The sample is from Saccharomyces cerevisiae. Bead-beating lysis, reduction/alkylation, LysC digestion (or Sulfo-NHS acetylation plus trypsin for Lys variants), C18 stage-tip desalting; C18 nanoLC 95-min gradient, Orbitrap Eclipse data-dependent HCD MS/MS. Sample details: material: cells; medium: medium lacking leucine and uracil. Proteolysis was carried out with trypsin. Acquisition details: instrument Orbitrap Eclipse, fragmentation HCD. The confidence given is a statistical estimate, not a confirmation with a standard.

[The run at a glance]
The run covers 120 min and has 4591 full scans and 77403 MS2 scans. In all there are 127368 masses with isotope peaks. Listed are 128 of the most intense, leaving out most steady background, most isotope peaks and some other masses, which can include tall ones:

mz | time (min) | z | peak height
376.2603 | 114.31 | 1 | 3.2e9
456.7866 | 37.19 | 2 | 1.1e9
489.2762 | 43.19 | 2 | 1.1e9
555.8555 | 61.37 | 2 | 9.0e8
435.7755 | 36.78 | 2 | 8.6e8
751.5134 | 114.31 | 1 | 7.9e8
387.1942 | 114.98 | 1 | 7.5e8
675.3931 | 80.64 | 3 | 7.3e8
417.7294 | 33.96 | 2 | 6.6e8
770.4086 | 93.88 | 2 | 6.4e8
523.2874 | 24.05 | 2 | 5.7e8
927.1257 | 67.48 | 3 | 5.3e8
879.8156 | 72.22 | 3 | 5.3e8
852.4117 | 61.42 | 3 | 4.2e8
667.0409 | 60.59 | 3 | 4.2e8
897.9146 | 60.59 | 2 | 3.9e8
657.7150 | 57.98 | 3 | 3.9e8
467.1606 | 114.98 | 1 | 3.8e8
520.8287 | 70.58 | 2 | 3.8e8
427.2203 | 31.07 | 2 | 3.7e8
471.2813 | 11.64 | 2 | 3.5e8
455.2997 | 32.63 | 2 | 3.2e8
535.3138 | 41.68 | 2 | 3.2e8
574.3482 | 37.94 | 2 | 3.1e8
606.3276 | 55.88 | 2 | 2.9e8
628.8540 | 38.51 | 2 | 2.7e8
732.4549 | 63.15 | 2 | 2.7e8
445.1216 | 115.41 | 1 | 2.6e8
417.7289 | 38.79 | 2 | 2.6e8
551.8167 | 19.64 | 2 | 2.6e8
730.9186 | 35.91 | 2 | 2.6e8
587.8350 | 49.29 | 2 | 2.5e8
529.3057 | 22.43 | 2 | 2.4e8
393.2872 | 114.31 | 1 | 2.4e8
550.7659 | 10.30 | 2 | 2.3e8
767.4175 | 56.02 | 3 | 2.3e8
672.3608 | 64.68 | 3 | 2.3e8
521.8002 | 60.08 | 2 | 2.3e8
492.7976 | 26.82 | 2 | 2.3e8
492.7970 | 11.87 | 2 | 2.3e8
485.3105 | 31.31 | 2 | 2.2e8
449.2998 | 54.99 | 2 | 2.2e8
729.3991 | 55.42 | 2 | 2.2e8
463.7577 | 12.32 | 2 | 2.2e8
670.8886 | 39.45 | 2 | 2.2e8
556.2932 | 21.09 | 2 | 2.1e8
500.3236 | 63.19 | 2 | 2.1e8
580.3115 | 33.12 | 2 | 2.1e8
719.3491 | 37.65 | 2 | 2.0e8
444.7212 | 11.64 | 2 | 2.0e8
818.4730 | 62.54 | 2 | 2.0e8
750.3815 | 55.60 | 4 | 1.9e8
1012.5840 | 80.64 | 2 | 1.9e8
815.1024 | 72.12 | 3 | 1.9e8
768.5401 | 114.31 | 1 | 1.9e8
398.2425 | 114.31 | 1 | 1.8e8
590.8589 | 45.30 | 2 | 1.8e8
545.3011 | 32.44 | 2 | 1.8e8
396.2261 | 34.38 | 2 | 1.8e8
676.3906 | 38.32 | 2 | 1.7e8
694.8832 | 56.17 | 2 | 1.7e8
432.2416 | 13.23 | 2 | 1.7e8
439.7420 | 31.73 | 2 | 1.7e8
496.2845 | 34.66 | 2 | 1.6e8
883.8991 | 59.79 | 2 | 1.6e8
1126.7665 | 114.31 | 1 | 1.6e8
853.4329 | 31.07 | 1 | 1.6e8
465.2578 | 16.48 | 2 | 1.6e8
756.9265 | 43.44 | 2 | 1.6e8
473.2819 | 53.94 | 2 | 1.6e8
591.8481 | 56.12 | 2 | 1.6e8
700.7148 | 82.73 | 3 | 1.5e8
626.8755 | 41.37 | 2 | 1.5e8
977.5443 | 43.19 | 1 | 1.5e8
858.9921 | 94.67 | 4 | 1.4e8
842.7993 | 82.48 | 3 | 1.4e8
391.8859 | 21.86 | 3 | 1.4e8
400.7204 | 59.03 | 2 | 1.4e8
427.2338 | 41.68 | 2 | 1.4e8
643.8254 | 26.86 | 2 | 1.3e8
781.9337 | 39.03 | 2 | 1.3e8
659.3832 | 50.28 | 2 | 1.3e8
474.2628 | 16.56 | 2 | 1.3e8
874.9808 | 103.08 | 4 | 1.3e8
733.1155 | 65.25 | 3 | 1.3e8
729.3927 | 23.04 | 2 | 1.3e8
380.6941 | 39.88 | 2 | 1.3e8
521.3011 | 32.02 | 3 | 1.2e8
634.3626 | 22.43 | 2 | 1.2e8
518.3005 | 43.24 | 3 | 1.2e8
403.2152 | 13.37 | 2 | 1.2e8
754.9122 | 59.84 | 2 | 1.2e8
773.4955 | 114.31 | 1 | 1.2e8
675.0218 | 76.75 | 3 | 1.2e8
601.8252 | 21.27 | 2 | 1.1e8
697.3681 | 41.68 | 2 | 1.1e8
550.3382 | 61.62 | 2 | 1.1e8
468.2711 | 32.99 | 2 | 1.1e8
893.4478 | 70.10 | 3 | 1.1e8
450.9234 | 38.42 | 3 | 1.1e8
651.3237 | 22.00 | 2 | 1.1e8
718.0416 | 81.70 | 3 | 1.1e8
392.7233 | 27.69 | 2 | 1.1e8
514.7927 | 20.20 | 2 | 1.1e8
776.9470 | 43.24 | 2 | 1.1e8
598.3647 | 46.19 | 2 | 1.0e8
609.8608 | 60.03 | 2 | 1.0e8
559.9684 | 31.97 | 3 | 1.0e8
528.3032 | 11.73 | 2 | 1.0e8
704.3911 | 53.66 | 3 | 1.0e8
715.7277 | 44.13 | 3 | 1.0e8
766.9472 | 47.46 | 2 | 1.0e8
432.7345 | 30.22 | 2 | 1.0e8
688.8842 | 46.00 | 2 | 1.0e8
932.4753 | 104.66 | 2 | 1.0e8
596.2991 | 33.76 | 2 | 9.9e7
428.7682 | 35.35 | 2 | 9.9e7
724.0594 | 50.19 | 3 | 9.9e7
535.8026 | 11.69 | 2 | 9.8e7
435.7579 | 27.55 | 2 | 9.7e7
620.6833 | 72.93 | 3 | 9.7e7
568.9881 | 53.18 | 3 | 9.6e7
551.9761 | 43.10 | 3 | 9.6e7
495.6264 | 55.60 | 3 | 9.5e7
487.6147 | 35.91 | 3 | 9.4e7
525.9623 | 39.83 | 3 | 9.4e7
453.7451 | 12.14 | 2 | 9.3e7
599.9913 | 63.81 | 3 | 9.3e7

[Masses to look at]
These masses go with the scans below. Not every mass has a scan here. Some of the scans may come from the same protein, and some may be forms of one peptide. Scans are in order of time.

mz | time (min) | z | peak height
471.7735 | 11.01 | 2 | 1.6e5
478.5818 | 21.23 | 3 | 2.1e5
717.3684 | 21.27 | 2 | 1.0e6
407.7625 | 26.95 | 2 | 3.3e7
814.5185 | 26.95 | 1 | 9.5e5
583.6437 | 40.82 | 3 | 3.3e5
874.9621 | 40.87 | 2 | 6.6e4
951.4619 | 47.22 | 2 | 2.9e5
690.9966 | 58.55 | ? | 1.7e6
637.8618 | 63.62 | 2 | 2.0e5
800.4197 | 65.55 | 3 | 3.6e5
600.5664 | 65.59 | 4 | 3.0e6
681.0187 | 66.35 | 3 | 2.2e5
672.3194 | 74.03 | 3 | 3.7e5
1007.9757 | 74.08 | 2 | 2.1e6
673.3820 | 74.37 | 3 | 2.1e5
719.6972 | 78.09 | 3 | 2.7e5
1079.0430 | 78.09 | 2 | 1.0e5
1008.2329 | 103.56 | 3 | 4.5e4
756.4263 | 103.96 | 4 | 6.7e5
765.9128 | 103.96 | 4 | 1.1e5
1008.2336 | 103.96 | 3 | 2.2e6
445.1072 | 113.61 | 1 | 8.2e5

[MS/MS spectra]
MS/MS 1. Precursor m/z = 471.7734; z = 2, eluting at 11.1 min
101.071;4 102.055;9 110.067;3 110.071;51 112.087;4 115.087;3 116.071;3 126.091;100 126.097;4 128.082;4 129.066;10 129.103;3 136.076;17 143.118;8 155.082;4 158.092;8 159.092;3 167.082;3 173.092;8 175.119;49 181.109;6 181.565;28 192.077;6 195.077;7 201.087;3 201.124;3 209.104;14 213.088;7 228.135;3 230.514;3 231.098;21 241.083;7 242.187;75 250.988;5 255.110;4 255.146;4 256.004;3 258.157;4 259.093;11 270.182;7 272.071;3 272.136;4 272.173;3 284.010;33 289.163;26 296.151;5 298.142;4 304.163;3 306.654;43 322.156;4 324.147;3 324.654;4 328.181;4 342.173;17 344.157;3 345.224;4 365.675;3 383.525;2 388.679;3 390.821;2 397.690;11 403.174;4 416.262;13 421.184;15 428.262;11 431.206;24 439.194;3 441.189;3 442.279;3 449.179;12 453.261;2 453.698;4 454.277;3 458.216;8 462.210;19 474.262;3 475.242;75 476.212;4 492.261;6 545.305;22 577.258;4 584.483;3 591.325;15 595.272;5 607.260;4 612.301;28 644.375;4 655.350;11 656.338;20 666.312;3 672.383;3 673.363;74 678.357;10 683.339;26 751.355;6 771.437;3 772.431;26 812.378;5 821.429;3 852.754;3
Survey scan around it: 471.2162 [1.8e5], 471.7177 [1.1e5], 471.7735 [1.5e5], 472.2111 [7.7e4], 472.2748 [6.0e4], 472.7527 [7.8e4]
Assignment: unknown

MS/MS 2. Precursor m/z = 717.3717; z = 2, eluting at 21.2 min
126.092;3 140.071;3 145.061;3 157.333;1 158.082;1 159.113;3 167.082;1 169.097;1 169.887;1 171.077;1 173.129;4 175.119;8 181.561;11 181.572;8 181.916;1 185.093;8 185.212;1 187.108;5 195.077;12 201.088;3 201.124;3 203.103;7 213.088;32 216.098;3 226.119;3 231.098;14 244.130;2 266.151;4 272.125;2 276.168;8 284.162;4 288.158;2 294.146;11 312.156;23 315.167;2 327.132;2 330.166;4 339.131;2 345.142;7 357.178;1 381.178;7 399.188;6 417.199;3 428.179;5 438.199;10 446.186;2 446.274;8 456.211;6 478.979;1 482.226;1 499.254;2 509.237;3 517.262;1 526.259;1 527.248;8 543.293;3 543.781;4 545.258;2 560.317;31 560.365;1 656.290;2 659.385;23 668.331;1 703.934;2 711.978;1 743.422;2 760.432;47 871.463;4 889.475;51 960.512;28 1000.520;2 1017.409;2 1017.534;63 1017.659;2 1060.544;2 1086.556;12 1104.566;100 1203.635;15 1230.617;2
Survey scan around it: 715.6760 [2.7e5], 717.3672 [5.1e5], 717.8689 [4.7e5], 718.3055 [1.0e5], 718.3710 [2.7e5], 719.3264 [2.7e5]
Assignment: ETVSGAETVNK[Acetyl]TR [almost certain]
Source protein: Phosphopantetheine adenylyltransferase (CAB4, P53332)
What each peak is: 126.092 -> imm. K(ac)-NH3, 145.061 -> internal SG, 159.113 -> internal VS-CO, 169.097 -> internal VS-H2O, 173.129 -> internal TV-CO, 175.119 -> y1, 187.108 -> internal VS, 201.088 -> internal AE, 201.124 -> internal TV, 203.103 -> a2, 213.088 -> b2-H2O, 216.098 -> internal SGA, 226.119 -> internal VSG-H2O, 231.098 -> b2, 244.130 -> internal VSG, 276.168 -> y2, 288.158 -> internal TVS, 312.156 -> b3-H2O, 315.167 -> internal TVN, 330.166 -> b3, 345.142 -> internal SGAE, 399.188 -> b4-H2O, 417.199 -> b4, 446.274 -> y3, 456.211 -> b5-H2O, 517.262 -> a6, 527.248 -> b6-H2O, 543.293 -> y4-NH3, 543.781 -> y10-H2O^2, 545.258 -> b6, 560.317 -> y4, 656.290 -> b7-H2O, 659.385 -> y5, 760.432 -> y6, 871.463 -> y7-H2O, 889.475 -> y7, 960.512 -> y8, 1017.534 -> y9, 1086.556 -> y10-H2O, 1104.566 -> y10, 1203.635 -> y11

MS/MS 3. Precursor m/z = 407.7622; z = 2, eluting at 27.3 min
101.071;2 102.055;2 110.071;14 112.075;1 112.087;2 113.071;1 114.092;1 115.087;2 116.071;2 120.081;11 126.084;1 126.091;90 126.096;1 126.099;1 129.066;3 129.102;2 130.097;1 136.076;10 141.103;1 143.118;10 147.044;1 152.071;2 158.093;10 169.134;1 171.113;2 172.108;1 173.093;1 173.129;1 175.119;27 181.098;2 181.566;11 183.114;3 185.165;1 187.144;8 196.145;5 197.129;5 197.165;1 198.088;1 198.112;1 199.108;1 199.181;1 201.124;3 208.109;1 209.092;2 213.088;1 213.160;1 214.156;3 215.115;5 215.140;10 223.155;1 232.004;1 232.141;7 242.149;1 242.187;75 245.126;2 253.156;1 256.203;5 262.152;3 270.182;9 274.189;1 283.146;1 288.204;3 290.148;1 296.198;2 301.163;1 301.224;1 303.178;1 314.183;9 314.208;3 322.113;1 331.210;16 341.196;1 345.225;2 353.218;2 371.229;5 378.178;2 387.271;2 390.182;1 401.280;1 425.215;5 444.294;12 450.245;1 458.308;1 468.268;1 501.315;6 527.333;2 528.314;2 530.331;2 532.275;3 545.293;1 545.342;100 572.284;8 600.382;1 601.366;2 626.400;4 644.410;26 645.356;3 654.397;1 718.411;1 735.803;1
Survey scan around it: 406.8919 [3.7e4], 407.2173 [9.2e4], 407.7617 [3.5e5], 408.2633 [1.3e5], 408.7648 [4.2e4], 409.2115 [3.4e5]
Assignment: K[Acetyl]VTIVGR [highly likely]
Source protein: Homoserine dehydrogenase (HOM6, P31116)
What each peak is: 112.087 -> imm. R-NH3, 126.091 -> imm. K(ac)-NH3, 143.118 -> a1, 158.093 -> y1-NH3, 173.129 -> internal VT-CO, 175.119 -> y1, 183.114 -> internal VT-H2O, 185.165 -> internal IV-CO, 187.144 -> internal TI-CO, 197.129 -> internal TI-H2O, 201.124 -> internal VT, 213.160 -> internal IV, 215.115 -> y2-NH3, 215.140 -> internal TI, 232.141 -> y2, 242.187 -> a2, 253.156 -> b2-NH3, 270.182 -> b2, 296.198 -> internal VTI-H2O, 314.183 -> y3-NH3, 314.208 -> internal VTI, 331.210 -> y3, 353.218 -> b3-H2O, 371.229 -> b3, 444.294 -> y4, 527.333 -> y5-H2O, 528.314 -> y5-NH3, 545.342 -> y5, 626.400 -> y6-H2O, 644.410 -> y6

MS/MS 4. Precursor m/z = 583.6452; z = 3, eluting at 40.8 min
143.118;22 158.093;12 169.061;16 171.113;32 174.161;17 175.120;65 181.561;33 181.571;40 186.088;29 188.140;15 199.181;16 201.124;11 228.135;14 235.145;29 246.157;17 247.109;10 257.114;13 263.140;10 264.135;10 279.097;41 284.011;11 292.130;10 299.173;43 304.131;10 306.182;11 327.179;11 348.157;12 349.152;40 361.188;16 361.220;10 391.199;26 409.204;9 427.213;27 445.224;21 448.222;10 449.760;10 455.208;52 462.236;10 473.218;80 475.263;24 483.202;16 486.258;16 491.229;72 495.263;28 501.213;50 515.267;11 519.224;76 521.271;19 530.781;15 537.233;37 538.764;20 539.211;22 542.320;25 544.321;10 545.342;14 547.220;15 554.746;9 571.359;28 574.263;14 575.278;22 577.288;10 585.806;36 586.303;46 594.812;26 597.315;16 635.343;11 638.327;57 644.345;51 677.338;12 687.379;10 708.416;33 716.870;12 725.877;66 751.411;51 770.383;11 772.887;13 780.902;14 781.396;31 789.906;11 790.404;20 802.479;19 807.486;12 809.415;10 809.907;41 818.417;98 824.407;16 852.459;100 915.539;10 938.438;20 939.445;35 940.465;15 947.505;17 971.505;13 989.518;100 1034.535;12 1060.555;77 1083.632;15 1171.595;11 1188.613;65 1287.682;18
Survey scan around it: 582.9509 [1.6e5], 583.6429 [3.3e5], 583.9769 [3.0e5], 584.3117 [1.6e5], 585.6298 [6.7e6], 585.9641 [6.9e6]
Assignment: LGQYVQAHTLYNSVR [almost certain]
Source protein: Probable proteasome subunit alpha type-7 (PRE10, P21242)
What each peak is: 143.118 -> a2, 158.093 -> y1-NH3, 171.113 -> b2, 175.120 -> y1, 186.088 -> internal GQ, 228.135 -> internal VQ, 235.145 -> internal YV-CO, 263.140 -> internal YV, 264.135 -> internal QY-CO, 292.130 -> internal QY, 299.173 -> b3, 349.152 -> internal GQY, 361.220 -> y3, 391.199 -> internal QYV, 448.222 -> internal GQYV, 462.236 -> b4, 475.263 -> y4, 486.258 -> y8-H2O^2, 495.263 -> y8^2, 530.781 -> y9^2, 585.806 -> y10-H2O^2, 586.303 -> y10-NH3^2, 594.812 -> y10^2, 635.343 -> y11-H2O^2, 638.327 -> y5, 644.345 -> y11^2, 716.870 -> y12-H2O^2, 725.877 -> y12^2, 751.411 -> y6, 780.902 -> y13-H2O^2, 781.396 -> y13-NH3^2, 789.906 -> y13^2, 790.404 -> y13^2 M+1, 809.415 -> y14-H2O^2, 809.907 -> y14-NH3^2, 818.417 -> y14^2, 852.459 -> y7, 971.505 -> y8-H2O, 989.518 -> y8, 1060.555 -> y9, 1171.595 -> y10-NH3, 1188.613 -> y10, 1287.682 -> y11

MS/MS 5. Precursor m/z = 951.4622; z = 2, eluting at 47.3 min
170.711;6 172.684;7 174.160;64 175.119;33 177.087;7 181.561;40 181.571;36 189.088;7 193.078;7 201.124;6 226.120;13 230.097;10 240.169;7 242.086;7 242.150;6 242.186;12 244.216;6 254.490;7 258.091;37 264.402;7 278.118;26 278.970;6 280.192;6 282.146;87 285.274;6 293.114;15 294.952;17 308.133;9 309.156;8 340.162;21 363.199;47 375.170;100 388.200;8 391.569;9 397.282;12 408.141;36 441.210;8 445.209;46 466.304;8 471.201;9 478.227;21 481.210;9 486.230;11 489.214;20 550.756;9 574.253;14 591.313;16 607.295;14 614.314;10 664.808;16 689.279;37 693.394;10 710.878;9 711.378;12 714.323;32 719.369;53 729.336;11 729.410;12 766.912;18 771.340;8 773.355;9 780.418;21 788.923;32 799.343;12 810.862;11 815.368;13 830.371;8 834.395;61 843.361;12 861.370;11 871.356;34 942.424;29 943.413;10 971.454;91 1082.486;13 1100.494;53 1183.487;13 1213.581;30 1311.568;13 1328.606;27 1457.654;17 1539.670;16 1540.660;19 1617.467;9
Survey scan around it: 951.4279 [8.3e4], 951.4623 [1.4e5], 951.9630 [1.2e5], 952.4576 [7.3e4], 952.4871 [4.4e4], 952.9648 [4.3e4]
Assignment: LLK[Acetyl]SSASPTC[Carbamidomethyl]TPQNPC[Carbamidomethyl]V [highly likely]
Source protein: Phosphopantetheine adenylyltransferase (CAB4, P53332)
What each peak is: 278.118 -> y2, 375.170 -> y3, 397.282 -> b3, 466.304 -> b4-H2O, 471.201 -> y4-H2O, 489.214 -> y4, 714.323 -> y6, 729.410 -> b7, 815.368 -> y7

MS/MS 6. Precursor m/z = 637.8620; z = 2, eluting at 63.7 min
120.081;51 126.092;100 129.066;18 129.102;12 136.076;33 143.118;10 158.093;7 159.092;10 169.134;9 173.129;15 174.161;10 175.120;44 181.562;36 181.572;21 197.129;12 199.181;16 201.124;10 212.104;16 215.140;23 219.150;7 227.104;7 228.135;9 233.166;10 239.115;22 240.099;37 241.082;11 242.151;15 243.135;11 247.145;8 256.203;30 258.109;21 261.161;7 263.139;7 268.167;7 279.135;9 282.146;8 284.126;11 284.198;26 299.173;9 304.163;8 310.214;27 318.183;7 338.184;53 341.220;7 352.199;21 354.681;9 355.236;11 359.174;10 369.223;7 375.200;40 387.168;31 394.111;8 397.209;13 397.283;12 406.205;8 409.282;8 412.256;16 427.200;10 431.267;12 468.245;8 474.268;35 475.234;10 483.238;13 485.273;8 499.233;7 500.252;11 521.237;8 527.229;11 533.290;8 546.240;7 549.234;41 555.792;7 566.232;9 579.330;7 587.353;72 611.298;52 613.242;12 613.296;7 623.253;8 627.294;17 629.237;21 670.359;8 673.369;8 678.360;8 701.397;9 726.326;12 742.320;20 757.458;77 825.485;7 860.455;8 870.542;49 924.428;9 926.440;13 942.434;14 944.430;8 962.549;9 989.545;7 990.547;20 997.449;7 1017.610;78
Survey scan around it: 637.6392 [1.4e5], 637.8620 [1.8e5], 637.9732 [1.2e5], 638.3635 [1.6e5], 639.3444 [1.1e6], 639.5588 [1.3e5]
Assignment: EQFLK[Acetyl]LVAER [almost certain]
Source protein: rRNA-processing protein EFG1 (EFG1, Q3E705)
What each peak is: 120.081 -> imm. F, 126.092 -> imm. K(ac)-NH3, 143.118 -> imm. K(ac), 158.093 -> y1-NH3, 175.120 -> y1, 240.099 -> b2-H2O, 241.082 -> b2-NH3, 258.109 -> b2, 284.198 -> internal LVA, 304.163 -> y2, 375.200 -> y3, 387.168 -> b3-H2O, 397.283 -> internal LK[Acetyl]L, 431.267 -> internal FLK[Acetyl], 474.268 -> y4, 500.252 -> b4-H2O, 587.353 -> y5, 670.359 -> b5-H2O, 757.458 -> y6, 870.542 -> y7, 1017.610 -> y8

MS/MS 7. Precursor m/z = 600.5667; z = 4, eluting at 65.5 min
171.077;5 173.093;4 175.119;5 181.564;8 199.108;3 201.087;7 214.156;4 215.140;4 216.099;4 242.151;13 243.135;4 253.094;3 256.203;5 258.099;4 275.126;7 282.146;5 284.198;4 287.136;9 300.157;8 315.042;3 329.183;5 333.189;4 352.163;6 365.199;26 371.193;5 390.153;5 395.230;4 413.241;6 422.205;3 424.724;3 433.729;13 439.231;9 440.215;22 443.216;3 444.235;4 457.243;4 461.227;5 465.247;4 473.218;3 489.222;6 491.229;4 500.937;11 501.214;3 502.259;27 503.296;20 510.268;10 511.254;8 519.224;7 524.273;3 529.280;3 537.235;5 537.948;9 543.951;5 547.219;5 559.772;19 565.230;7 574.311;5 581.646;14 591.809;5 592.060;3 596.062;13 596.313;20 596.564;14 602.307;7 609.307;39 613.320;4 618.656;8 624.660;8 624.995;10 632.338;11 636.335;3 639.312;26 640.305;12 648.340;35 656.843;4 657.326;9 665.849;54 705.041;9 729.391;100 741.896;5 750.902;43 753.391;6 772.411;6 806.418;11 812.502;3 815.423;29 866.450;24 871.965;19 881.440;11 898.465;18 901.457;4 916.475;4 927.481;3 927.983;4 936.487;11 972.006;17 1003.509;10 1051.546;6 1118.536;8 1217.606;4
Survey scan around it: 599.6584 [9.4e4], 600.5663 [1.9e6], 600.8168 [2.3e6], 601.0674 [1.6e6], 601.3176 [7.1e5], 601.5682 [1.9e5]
Assignment: QSAK[Acetyl]AELEK[Acetyl]LVDHHPEGLSAR [highly likely]
Source protein: Probable proteasome subunit alpha type-7 (PRE10, P21242)
What each peak is: 173.093 -> internal AE-CO, 175.119 -> y1, 201.087 -> internal AE, 214.156 -> internal AK[Acetyl]-CO, 215.140 -> internal EL-CO, 216.099 -> b2, 242.151 -> internal AK[Acetyl], 243.135 -> internal EL, 253.094 -> internal DH, 256.203 -> internal K[Acetyl]L-CO, 275.126 -> internal HH, 282.146 -> internal EK[Acetyl]-H2O, 284.198 -> internal K[Acetyl]L, 287.136 -> b3, 300.157 -> internal EK[Acetyl], 329.183 -> internal SAK[Acetyl], 333.189 -> y3, 352.163 -> internal VDH, 365.199 -> y7^2, 371.193 -> internal K[Acetyl]AE, 390.153 -> internal DHH, 395.230 -> internal LEK[Acetyl]-H2O, 413.241 -> internal LEK[Acetyl], 424.724 -> y8-H2O^2, 433.729 -> y8^2, 439.231 -> b4-H2O, 440.215 -> b4-NH3, 443.216 -> internal AELE, 444.235 -> y12^3, 457.243 -> b4, 465.247 -> internal LVDH, 489.222 -> internal VDHH, 500.937 -> y13^3, 502.259 -> y9^2, 503.296 -> y5, 510.268 -> b5-H2O, 511.254 -> b5-NH3, 543.951 -> y14^3, 559.772 -> y10^2, 581.646 -> y15^3, 596.062 -> p-H2O^4, 596.313 -> p-NH3^4, 596.564 -> p-NH3^4 M+1, 609.307 -> y11^2, 624.660 -> y16^3, 624.995 -> y16^3 M+1, 632.338 -> y6, 639.312 -> b6-H2O, 648.340 -> y17^3, 656.843 -> y12-H2O^2, 657.326 -> b6, 665.849 -> y12^2, 705.041 -> y18^3, 729.391 -> y7, 741.896 -> y13-H2O^2, 750.902 -> y13^2, 806.418 -> y14-H2O^2, 815.423 -> y14^2, 866.450 -> y8, 871.965 -> y15^2, 881.440 -> b8-H2O, 927.481 -> y16-H2O^2, 927.983 -> y16-NH3^2, 936.487 -> y16^2, 972.006 -> y17^2, 1003.509 -> y9, 1051.546 -> b9-H2O, 1118.536 -> y10, 1217.606 -> y11

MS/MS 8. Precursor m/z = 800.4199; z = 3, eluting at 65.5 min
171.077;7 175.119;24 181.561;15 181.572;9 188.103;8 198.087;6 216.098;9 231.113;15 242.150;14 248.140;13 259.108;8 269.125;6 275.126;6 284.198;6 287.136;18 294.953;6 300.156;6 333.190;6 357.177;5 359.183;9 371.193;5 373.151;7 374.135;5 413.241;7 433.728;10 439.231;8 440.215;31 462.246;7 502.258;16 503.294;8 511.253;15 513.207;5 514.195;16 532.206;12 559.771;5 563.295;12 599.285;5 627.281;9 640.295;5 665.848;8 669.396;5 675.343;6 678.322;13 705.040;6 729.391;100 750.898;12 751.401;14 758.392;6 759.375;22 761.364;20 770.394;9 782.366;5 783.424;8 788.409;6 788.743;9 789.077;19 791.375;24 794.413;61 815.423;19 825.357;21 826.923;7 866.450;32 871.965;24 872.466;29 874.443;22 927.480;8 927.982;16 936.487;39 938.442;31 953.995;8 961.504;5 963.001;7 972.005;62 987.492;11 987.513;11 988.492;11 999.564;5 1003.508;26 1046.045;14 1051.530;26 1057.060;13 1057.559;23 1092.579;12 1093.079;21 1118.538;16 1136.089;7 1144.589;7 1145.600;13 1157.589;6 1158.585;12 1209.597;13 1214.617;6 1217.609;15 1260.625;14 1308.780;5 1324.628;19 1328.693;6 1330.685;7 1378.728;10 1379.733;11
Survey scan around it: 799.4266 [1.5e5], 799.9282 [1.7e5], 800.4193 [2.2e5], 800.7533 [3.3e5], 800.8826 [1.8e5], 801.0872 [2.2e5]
The same neutral mass as scan 7, at another charge and at about the same time. Recurring here: that scan's y11, y12^2, y13^2, y14^2, y15^2, y16^2, y17^2 and y18^3.
Assignment: QSAK[Acetyl]AELEK[Acetyl]LVDHHPEGLSAR [highly likely]
Source protein: Probable proteasome subunit alpha type-7 (PRE10, P21242)
What each peak is: 175.119 -> y1, 188.103 -> a2, 198.087 -> b2-H2O, 216.098 -> b2, 242.150 -> internal AK[Acetyl], 269.125 -> b3-H2O, 275.126 -> internal HH, 284.198 -> internal K[Acetyl]L, 287.136 -> b3, 300.156 -> internal EK[Acetyl], 333.190 -> y3, 371.193 -> internal K[Acetyl]AE, 413.241 -> internal LEK[Acetyl], 433.728 -> y8^2, 439.231 -> b4-H2O, 440.215 -> b4-NH3, 502.258 -> y9^2, 503.294 -> y5, 511.253 -> b5-NH3, 559.771 -> y10^2, 640.295 -> b6-NH3, 665.848 -> y12^2, 705.040 -> y18^3, 729.391 -> y7, 750.898 -> y13^2, 751.401 -> y13^2 M+1, 758.392 -> b13-H2O^2, 794.413 -> p-H2O^3, 815.423 -> y14^2, 826.923 -> b14-H2O^2, 866.450 -> y8, 871.965 -> y15^2, 872.466 -> y15^2 M+1, 927.480 -> y16-H2O^2, 927.982 -> y16-NH3^2, 936.487 -> y16^2, 963.001 -> y17-H2O^2, 972.005 -> y17^2, 1003.508 -> y9, 1057.060 -> y18^2, 1057.559 -> y18^2 M+1, 1092.579 -> y19^2, 1093.079 -> y19^2 M+1, 1118.538 -> y10, 1136.089 -> y20^2, 1217.609 -> y11, 1330.685 -> y12, 1378.728 -> b12-H2O, 1379.733 -> b12-H2O M+1

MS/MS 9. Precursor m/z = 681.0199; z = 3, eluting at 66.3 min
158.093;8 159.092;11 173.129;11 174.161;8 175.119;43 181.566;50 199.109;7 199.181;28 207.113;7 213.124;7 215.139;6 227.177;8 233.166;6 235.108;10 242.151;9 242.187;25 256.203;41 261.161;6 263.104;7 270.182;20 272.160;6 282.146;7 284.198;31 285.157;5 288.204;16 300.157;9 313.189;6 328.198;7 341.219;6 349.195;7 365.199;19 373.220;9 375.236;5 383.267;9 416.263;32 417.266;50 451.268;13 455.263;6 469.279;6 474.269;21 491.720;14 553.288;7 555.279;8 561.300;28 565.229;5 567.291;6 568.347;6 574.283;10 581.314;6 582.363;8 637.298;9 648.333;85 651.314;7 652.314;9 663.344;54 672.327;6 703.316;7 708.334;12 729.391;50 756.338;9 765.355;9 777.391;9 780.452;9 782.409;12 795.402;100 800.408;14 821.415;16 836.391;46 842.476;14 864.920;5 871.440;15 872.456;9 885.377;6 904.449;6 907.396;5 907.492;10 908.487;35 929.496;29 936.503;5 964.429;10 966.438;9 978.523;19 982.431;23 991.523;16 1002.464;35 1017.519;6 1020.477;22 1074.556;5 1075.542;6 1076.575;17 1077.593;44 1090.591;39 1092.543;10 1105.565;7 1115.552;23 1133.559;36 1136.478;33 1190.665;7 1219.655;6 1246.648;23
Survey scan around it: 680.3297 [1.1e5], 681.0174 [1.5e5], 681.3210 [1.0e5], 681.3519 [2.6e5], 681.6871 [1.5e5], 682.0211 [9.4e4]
Assignment: DALAEHAGAPSLLFSSGEIR [almost certain]
Source protein: DNA repair protein RAD9 (RAD9, P14737)
What each peak is: 158.093 -> y1-NH3, 175.119 -> y1, 272.160 -> a3, 282.146 -> b3-H2O, 288.204 -> y2, 300.157 -> b3, 474.269 -> y4, 561.300 -> y5, 637.298 -> b6, 648.333 -> y6, 708.334 -> b7, 765.355 -> b8, 777.391 -> y7-H2O, 795.402 -> y7, 836.391 -> b9, 908.487 -> y8, 1002.464 -> b11-H2O, 1020.477 -> b11, 1090.591 -> y10-H2O, 1105.565 -> a12, 1115.552 -> b12-H2O, 1133.559 -> b12, 1246.648 -> b13

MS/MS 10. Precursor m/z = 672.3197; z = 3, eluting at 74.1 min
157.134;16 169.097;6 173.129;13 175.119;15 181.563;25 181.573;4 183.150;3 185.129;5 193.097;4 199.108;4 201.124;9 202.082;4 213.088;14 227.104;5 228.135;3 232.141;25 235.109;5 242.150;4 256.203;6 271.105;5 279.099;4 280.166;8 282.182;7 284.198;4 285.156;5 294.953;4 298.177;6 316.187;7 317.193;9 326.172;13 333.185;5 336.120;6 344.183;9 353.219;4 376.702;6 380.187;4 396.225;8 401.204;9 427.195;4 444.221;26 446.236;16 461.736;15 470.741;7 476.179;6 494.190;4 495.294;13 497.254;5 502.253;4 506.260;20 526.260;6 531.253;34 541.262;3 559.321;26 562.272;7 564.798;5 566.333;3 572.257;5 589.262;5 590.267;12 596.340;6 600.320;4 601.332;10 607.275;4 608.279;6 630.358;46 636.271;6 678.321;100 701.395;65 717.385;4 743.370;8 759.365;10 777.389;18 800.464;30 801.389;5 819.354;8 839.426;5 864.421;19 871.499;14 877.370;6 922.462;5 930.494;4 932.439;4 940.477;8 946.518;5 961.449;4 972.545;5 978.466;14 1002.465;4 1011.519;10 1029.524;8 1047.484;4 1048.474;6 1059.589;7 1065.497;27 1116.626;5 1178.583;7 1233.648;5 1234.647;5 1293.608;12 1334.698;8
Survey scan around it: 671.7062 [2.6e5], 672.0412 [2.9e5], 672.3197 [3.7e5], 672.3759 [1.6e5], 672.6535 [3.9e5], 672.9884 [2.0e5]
Assignment: [Acetyl]-TSIGTGYDLSNSVFSPDGR [almost certain]
Source protein: Probable proteasome subunit alpha type-7 (PRE10, P21242)
What each peak is: 175.119 -> y1, 213.088 -> b2-H2O, 232.141 -> y2, 316.187 -> a3, 326.172 -> b3-H2O, 336.120 -> internal GYD, 344.183 -> b3, 401.204 -> b4, 427.195 -> y4-NH3, 444.221 -> y4, 502.253 -> b5, 531.253 -> y5, 541.262 -> b6-H2O, 678.321 -> y6, 777.389 -> y7, 819.354 -> b8-H2O, 864.421 -> y8, 932.439 -> b9-H2O, 978.466 -> y9, 1047.484 -> y10-H2O, 1048.474 -> y10-NH3, 1065.497 -> y10, 1178.583 -> y11, 1293.608 -> y12

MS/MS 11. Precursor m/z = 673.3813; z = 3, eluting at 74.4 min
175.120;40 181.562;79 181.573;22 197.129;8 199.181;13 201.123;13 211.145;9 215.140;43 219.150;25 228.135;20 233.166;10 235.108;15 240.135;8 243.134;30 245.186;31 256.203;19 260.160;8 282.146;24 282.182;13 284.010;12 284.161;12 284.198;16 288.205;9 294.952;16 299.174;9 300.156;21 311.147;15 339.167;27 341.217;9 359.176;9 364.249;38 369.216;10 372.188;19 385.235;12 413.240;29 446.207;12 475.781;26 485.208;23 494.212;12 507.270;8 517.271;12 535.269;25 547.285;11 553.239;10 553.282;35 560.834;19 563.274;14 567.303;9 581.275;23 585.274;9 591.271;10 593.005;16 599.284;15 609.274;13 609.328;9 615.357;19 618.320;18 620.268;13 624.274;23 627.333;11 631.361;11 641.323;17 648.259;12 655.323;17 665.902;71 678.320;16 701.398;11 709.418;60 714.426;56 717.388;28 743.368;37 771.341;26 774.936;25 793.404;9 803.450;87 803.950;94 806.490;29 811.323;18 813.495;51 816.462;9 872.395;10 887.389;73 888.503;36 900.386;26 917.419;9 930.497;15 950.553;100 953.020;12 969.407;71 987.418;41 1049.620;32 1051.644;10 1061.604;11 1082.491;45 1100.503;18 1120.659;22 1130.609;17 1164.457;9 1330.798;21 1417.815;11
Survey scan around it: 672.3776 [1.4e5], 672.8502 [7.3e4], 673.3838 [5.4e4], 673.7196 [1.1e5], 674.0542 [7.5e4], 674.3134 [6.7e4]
Assignment: IEK[Acetyl]GMSPLAVHVVNVLGGR [almost certain]
Source protein: Phosphopantetheine adenylyltransferase (CAB4, P53332)
What each peak is: 175.120 -> y1, 215.140 -> a2, 228.135 -> internal LGG, 243.134 -> b2, 282.182 -> internal PLA, 284.198 -> internal LAV, 359.176 -> internal K[Acetyl]GM, 369.216 -> internal SPLA, 413.240 -> b3, 446.207 -> internal K[Acetyl]GMS, 475.781 -> y9^2, 560.834 -> y11^2, 615.357 -> y6, 665.902 -> y13^2, 709.418 -> y14^2, 714.426 -> y7, 774.936 -> y15^2, 803.450 -> y16^2, 803.950 -> y16^2 M+1, 813.495 -> y8, 888.503 -> y17^2, 950.553 -> y9, 953.020 -> y18^2, 1049.620 -> y10, 1120.659 -> y11, 1330.798 -> y13

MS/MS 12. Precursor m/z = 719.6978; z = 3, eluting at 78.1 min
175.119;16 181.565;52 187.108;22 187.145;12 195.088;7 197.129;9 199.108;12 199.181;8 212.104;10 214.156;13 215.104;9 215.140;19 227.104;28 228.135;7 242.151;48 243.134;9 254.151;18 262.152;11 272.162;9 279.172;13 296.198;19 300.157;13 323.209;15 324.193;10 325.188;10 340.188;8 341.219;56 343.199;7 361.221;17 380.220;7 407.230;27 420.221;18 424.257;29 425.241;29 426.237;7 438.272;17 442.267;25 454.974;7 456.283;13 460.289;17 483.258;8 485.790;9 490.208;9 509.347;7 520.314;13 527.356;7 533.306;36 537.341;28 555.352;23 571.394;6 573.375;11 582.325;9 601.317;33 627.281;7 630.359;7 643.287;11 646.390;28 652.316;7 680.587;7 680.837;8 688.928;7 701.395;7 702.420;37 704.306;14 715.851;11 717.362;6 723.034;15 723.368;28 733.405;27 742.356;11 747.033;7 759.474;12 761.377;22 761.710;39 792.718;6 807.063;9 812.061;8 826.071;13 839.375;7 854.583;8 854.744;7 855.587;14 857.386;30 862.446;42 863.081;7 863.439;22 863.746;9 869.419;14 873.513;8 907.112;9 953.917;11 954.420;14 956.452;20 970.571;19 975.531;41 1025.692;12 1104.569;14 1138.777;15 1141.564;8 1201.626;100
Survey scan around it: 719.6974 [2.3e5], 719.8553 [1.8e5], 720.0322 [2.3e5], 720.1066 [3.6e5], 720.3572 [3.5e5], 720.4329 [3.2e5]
Assignment: DVC[Carbamidomethyl]GPTGK[Acetyl]VPEIEC[Carbamidomethyl]LVVSR [almost certain]
Source protein: Phosphopantetheine adenylyltransferase (CAB4, P53332)
What each peak is: 175.119 -> y1, 187.108 -> a2, 215.104 -> b2, 262.152 -> y2, 340.188 -> internal PEI, 361.221 -> y3, 424.257 -> internal GK[Acetyl]VP, 426.237 -> internal PTGK[Acetyl], 460.289 -> y4, 573.375 -> y5, 601.317 -> y10^2, 733.405 -> y6, 839.375 -> b8-H2O, 857.386 -> b8, 862.446 -> y7, 956.452 -> b9, 975.531 -> y8, 1104.569 -> y9, 1201.626 -> y10

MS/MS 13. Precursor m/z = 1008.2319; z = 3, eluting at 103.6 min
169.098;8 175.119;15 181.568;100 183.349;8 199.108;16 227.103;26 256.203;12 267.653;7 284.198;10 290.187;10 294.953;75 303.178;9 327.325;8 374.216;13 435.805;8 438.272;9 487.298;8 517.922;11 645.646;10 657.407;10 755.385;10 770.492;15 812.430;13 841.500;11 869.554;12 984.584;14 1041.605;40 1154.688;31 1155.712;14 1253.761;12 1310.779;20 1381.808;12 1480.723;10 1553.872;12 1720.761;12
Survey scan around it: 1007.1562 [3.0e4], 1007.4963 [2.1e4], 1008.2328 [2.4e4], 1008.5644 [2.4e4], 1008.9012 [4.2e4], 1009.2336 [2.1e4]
Assignment: YTNPVVIQGAGAGAAVTAAGVLGDVIK[Acetyl]IAQR [highly likely]
Source protein: Homoserine dehydrogenase (HOM6, P31116)
What each peak is: 175.119 -> y1, 303.178 -> y2, 374.216 -> y3, 487.298 -> y4, 657.407 -> y5, 770.492 -> y6, 869.554 -> y7, 984.584 -> y8, 1041.605 -> y9, 1154.688 -> y10, 1253.761 -> y11, 1310.779 -> y12, 1381.808 -> y13

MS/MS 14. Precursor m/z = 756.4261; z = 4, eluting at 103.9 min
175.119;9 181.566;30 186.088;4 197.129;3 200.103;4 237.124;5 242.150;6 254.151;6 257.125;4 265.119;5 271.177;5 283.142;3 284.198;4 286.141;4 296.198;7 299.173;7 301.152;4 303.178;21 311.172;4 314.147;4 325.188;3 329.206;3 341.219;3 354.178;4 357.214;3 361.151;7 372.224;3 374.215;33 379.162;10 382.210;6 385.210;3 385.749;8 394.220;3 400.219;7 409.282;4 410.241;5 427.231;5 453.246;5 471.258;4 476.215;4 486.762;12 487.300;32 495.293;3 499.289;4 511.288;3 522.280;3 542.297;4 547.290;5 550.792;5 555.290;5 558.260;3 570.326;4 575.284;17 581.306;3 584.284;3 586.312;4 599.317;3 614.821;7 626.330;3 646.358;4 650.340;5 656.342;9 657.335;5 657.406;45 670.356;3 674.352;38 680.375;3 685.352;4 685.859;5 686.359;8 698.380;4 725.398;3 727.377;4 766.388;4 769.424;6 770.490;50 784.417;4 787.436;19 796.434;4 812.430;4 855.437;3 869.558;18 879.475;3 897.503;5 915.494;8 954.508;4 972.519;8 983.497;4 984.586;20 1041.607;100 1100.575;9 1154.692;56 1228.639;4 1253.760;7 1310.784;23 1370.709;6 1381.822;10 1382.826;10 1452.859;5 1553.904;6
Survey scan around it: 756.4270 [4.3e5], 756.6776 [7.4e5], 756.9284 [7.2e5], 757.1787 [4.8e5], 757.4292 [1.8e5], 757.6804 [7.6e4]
Same neutral mass as scan 13, at another charge and at about the same time. The peaks in common include scan 13's y6, y7, y8, y9, y10, y11, y12 and y13.
Assignment: YTNPVVIQGAGAGAAVTAAGVLGDVIK[Acetyl]IAQR [almost certain]
Source protein: Homoserine dehydrogenase (HOM6, P31116)
What each peak is: 175.119 -> y1, 186.088 -> internal QG, 197.129 -> internal PV, 200.103 -> internal AQ, 237.124 -> a2, 242.150 -> internal IQ, 257.125 -> internal QGA, 265.119 -> b2, 284.198 -> internal IK[Acetyl], 286.141 -> internal LGD, 296.198 -> internal PVV, 299.173 -> internal IQG, 301.152 -> internal TAAG, 303.178 -> y2, 311.172 -> internal NPV, 314.147 -> internal QGAG, 329.206 -> y5^2, 341.219 -> internal VIQ, 361.151 -> b3-H2O, 374.215 -> y3, 379.162 -> b3, 385.210 -> internal VLGD, 385.749 -> y6^2, 409.282 -> internal PVVI, 410.241 -> internal NPVV, 476.215 -> b4, 487.300 -> y4, 547.290 -> a5, 558.260 -> b5-NH3, 575.284 -> b5, 646.358 -> a6, 656.342 -> b6-H2O, 657.406 -> y5, 674.352 -> b6, 769.424 -> b7-H2O, 770.490 -> y6, 787.436 -> b7, 869.558 -> y7, 915.494 -> b8, 954.508 -> b9-H2O, 972.519 -> b9, 984.586 -> y8, 1041.607 -> y9, 1100.575 -> b11, 1154.692 -> y10, 1228.639 -> b13, 1253.760 -> y11, 1310.784 -> y12, 1370.709 -> b15, 1381.822 -> y13, 1382.826 -> y13 M+1, 1452.859 -> y14, 1553.904 -> y15

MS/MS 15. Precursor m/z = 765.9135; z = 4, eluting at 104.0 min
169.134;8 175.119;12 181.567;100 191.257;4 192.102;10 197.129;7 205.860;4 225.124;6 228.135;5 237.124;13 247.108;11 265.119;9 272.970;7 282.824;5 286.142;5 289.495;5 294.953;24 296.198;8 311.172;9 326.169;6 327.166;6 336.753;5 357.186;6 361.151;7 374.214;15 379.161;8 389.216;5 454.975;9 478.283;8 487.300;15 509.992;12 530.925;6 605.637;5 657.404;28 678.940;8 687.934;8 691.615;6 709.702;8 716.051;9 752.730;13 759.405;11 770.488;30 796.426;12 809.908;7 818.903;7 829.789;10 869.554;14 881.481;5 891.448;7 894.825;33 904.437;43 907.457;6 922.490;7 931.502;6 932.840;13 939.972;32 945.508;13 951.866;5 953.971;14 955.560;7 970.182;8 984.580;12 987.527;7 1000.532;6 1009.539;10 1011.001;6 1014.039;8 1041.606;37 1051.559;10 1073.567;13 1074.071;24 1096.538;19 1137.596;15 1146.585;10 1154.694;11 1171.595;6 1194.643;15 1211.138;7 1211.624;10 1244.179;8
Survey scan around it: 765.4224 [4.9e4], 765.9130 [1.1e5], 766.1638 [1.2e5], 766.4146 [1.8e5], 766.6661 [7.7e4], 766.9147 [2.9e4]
Relative to scan 14, the neutral mass is about 37.95 Da heavier. Shared peaks include that scan's b2, b3, y1, y3 and y4.
Assignment: YTNPVVIQGAGAGAAVT[Phospho]AAGVLGDVIKIAQR [more likely than not]
Source protein: Homoserine dehydrogenase (HOM6, P31116), if the peptide is right
What each peak is: 175.119 -> y1, 228.135 -> internal AGV, 237.124 -> a2, 247.108 -> b2-H2O, 265.119 -> b2, 296.198 -> internal PVV, 311.172 -> internal NPV, 357.186 -> y3-NH3, 361.151 -> b3-H2O, 374.214 -> y3, 379.161 -> b3, 487.300 -> y4, 716.051 -> y23^3, 796.426 -> y15^2, 881.481 -> y17^2, 894.825 -> y28^3, 932.840 -> y29^3, 945.508 -> y19^2, 1000.532 -> y21-H2O^2, 1009.539 -> y21^2, 1073.567 -> y23^2, 1074.071 -> y23^2 M+1, 1137.596 -> y24^2, 1171.595 -> b12

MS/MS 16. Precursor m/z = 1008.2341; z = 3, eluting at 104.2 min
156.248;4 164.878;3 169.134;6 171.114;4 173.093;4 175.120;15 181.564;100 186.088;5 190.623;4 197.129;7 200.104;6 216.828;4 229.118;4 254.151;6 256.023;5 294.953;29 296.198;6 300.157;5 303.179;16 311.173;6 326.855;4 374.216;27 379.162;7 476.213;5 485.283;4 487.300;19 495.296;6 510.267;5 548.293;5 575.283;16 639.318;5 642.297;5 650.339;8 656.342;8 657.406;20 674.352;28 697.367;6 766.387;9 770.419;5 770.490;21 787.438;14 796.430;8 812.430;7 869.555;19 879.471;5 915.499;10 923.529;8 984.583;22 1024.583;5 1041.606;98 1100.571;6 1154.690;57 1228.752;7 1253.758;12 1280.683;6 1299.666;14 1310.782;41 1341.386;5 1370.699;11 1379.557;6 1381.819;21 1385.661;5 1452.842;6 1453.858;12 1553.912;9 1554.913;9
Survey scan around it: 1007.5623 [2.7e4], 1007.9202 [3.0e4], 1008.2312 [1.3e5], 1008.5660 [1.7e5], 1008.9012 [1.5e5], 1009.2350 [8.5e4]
The same neutral mass as scan 14, at another charge and at about the same time. The peaks in common include that scan's y8, y9, y10, y11, y12, y13, y14 and y15.
Assignment: YTNPVVIQGAGAGAAVTAAGVLGDVIK[Acetyl]IAQR [almost certain]
Source protein: Homoserine dehydrogenase (HOM6, P31116)
What each peak is: 169.134 -> internal PV-CO, 171.114 -> internal AV, 173.093 -> internal TA, 175.120 -> y1, 186.088 -> internal QG, 197.129 -> internal PV, 200.104 -> internal AQ, 296.198 -> internal PVV, 303.179 -> y2, 311.173 -> internal NPV, 374.216 -> y3, 379.162 -> b3, 476.213 -> b4, 487.300 -> y4, 575.283 -> b5, 656.342 -> b6-H2O, 657.406 -> y5, 674.352 -> b6, 770.419 -> b7-NH3, 770.490 -> y6, 787.438 -> b7, 869.555 -> y7, 915.499 -> b8, 984.583 -> y8, 1024.583 -> y9-NH3, 1041.606 -> y9, 1100.571 -> b11, 1154.690 -> y10, 1253.758 -> y11, 1299.666 -> b14, 1310.782 -> y12, 1370.699 -> b15, 1381.819 -> y13, 1452.842 -> y14, 1553.912 -> y15, 1554.913 -> y15 M+1

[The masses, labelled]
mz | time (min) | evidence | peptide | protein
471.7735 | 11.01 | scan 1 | unknown | -
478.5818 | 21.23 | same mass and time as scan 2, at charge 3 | ETVSGAETVNK[Acetyl]TR | CAB4
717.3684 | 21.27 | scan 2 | ETVSGAETVNK[Acetyl]TR | CAB4
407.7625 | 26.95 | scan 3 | K[Acetyl]VTIVGR | HOM6
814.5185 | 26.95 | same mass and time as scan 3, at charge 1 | K[Acetyl]VTIVGR | HOM6
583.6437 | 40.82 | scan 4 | LGQYVQAHTLYNSVR | PRE10
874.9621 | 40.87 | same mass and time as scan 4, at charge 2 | LGQYVQAHTLYNSVR | PRE10
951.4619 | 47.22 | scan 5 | LLK[Acetyl]SSASPTC[Carbamidomethyl]TPQNPC[Carbamidomethyl]V | CAB4
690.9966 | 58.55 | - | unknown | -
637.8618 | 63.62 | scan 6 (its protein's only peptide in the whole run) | EQFLK[Acetyl]LVAER | EFG1 (rests on one peptide)
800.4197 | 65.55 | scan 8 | QSAK[Acetyl]AELEK[Acetyl]LVDHHPEGLSAR | PRE10
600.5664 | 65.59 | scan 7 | QSAK[Acetyl]AELEK[Acetyl]LVDHHPEGLSAR | PRE10
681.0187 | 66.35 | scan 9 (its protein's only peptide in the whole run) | DALAEHAGAPSLLFSSGEIR | RAD9 (rests on one peptide)
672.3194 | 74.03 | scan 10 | [Acetyl]-TSIGTGYDLSNSVFSPDGR | PRE10
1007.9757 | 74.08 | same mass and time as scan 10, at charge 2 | [Acetyl]-TSIGTGYDLSNSVFSPDGR | PRE10
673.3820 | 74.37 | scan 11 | IEK[Acetyl]GMSPLAVHVVNVLGGR | CAB4
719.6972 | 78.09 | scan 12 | DVC[Carbamidomethyl]GPTGK[Acetyl]VPEIEC[Carbamidomethyl]LVVSR | CAB4
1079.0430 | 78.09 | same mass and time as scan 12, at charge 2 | DVC[Carbamidomethyl]GPTGK[Acetyl]VPEIEC[Carbamidomethyl]LVVSR | CAB4
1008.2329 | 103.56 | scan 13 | YTNPVVIQGAGAGAAVTAAGVLGDVIK[Acetyl]IAQR | HOM6
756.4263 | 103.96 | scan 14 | YTNPVVIQGAGAGAAVTAAGVLGDVIK[Acetyl]IAQR | HOM6
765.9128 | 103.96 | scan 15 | YTNPVVIQGAGAGAAVT[Phospho]AAGVLGDVIKIAQR (uncertain) | HOM6, if the peptide is right
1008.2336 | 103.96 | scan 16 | YTNPVVIQGAGAGAAVTAAGVLGDVIK[Acetyl]IAQR | HOM6
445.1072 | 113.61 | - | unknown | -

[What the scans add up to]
- Scans 2, 5, 11 and 12: 4 peptides of Phosphopantetheine adenylyltransferase (CAB4, P53332). These scans cover residues 222-272 and 289-305 of its 305 residues.
- Scans 3, 13, 14 and 16: 2 peptides of Homoserine dehydrogenase (HOM6, P31116). These scans cover residues 223-229 and 328-358 of its 359 residues. Scan 15 may belong here too.
- Scans 4, 7, 8 and 10: 3 peptides of Probable proteasome subunit alpha type-7 (PRE10, P21242). These scans cover residues 2-20, 116-130 and 170-190 of its 288 residues.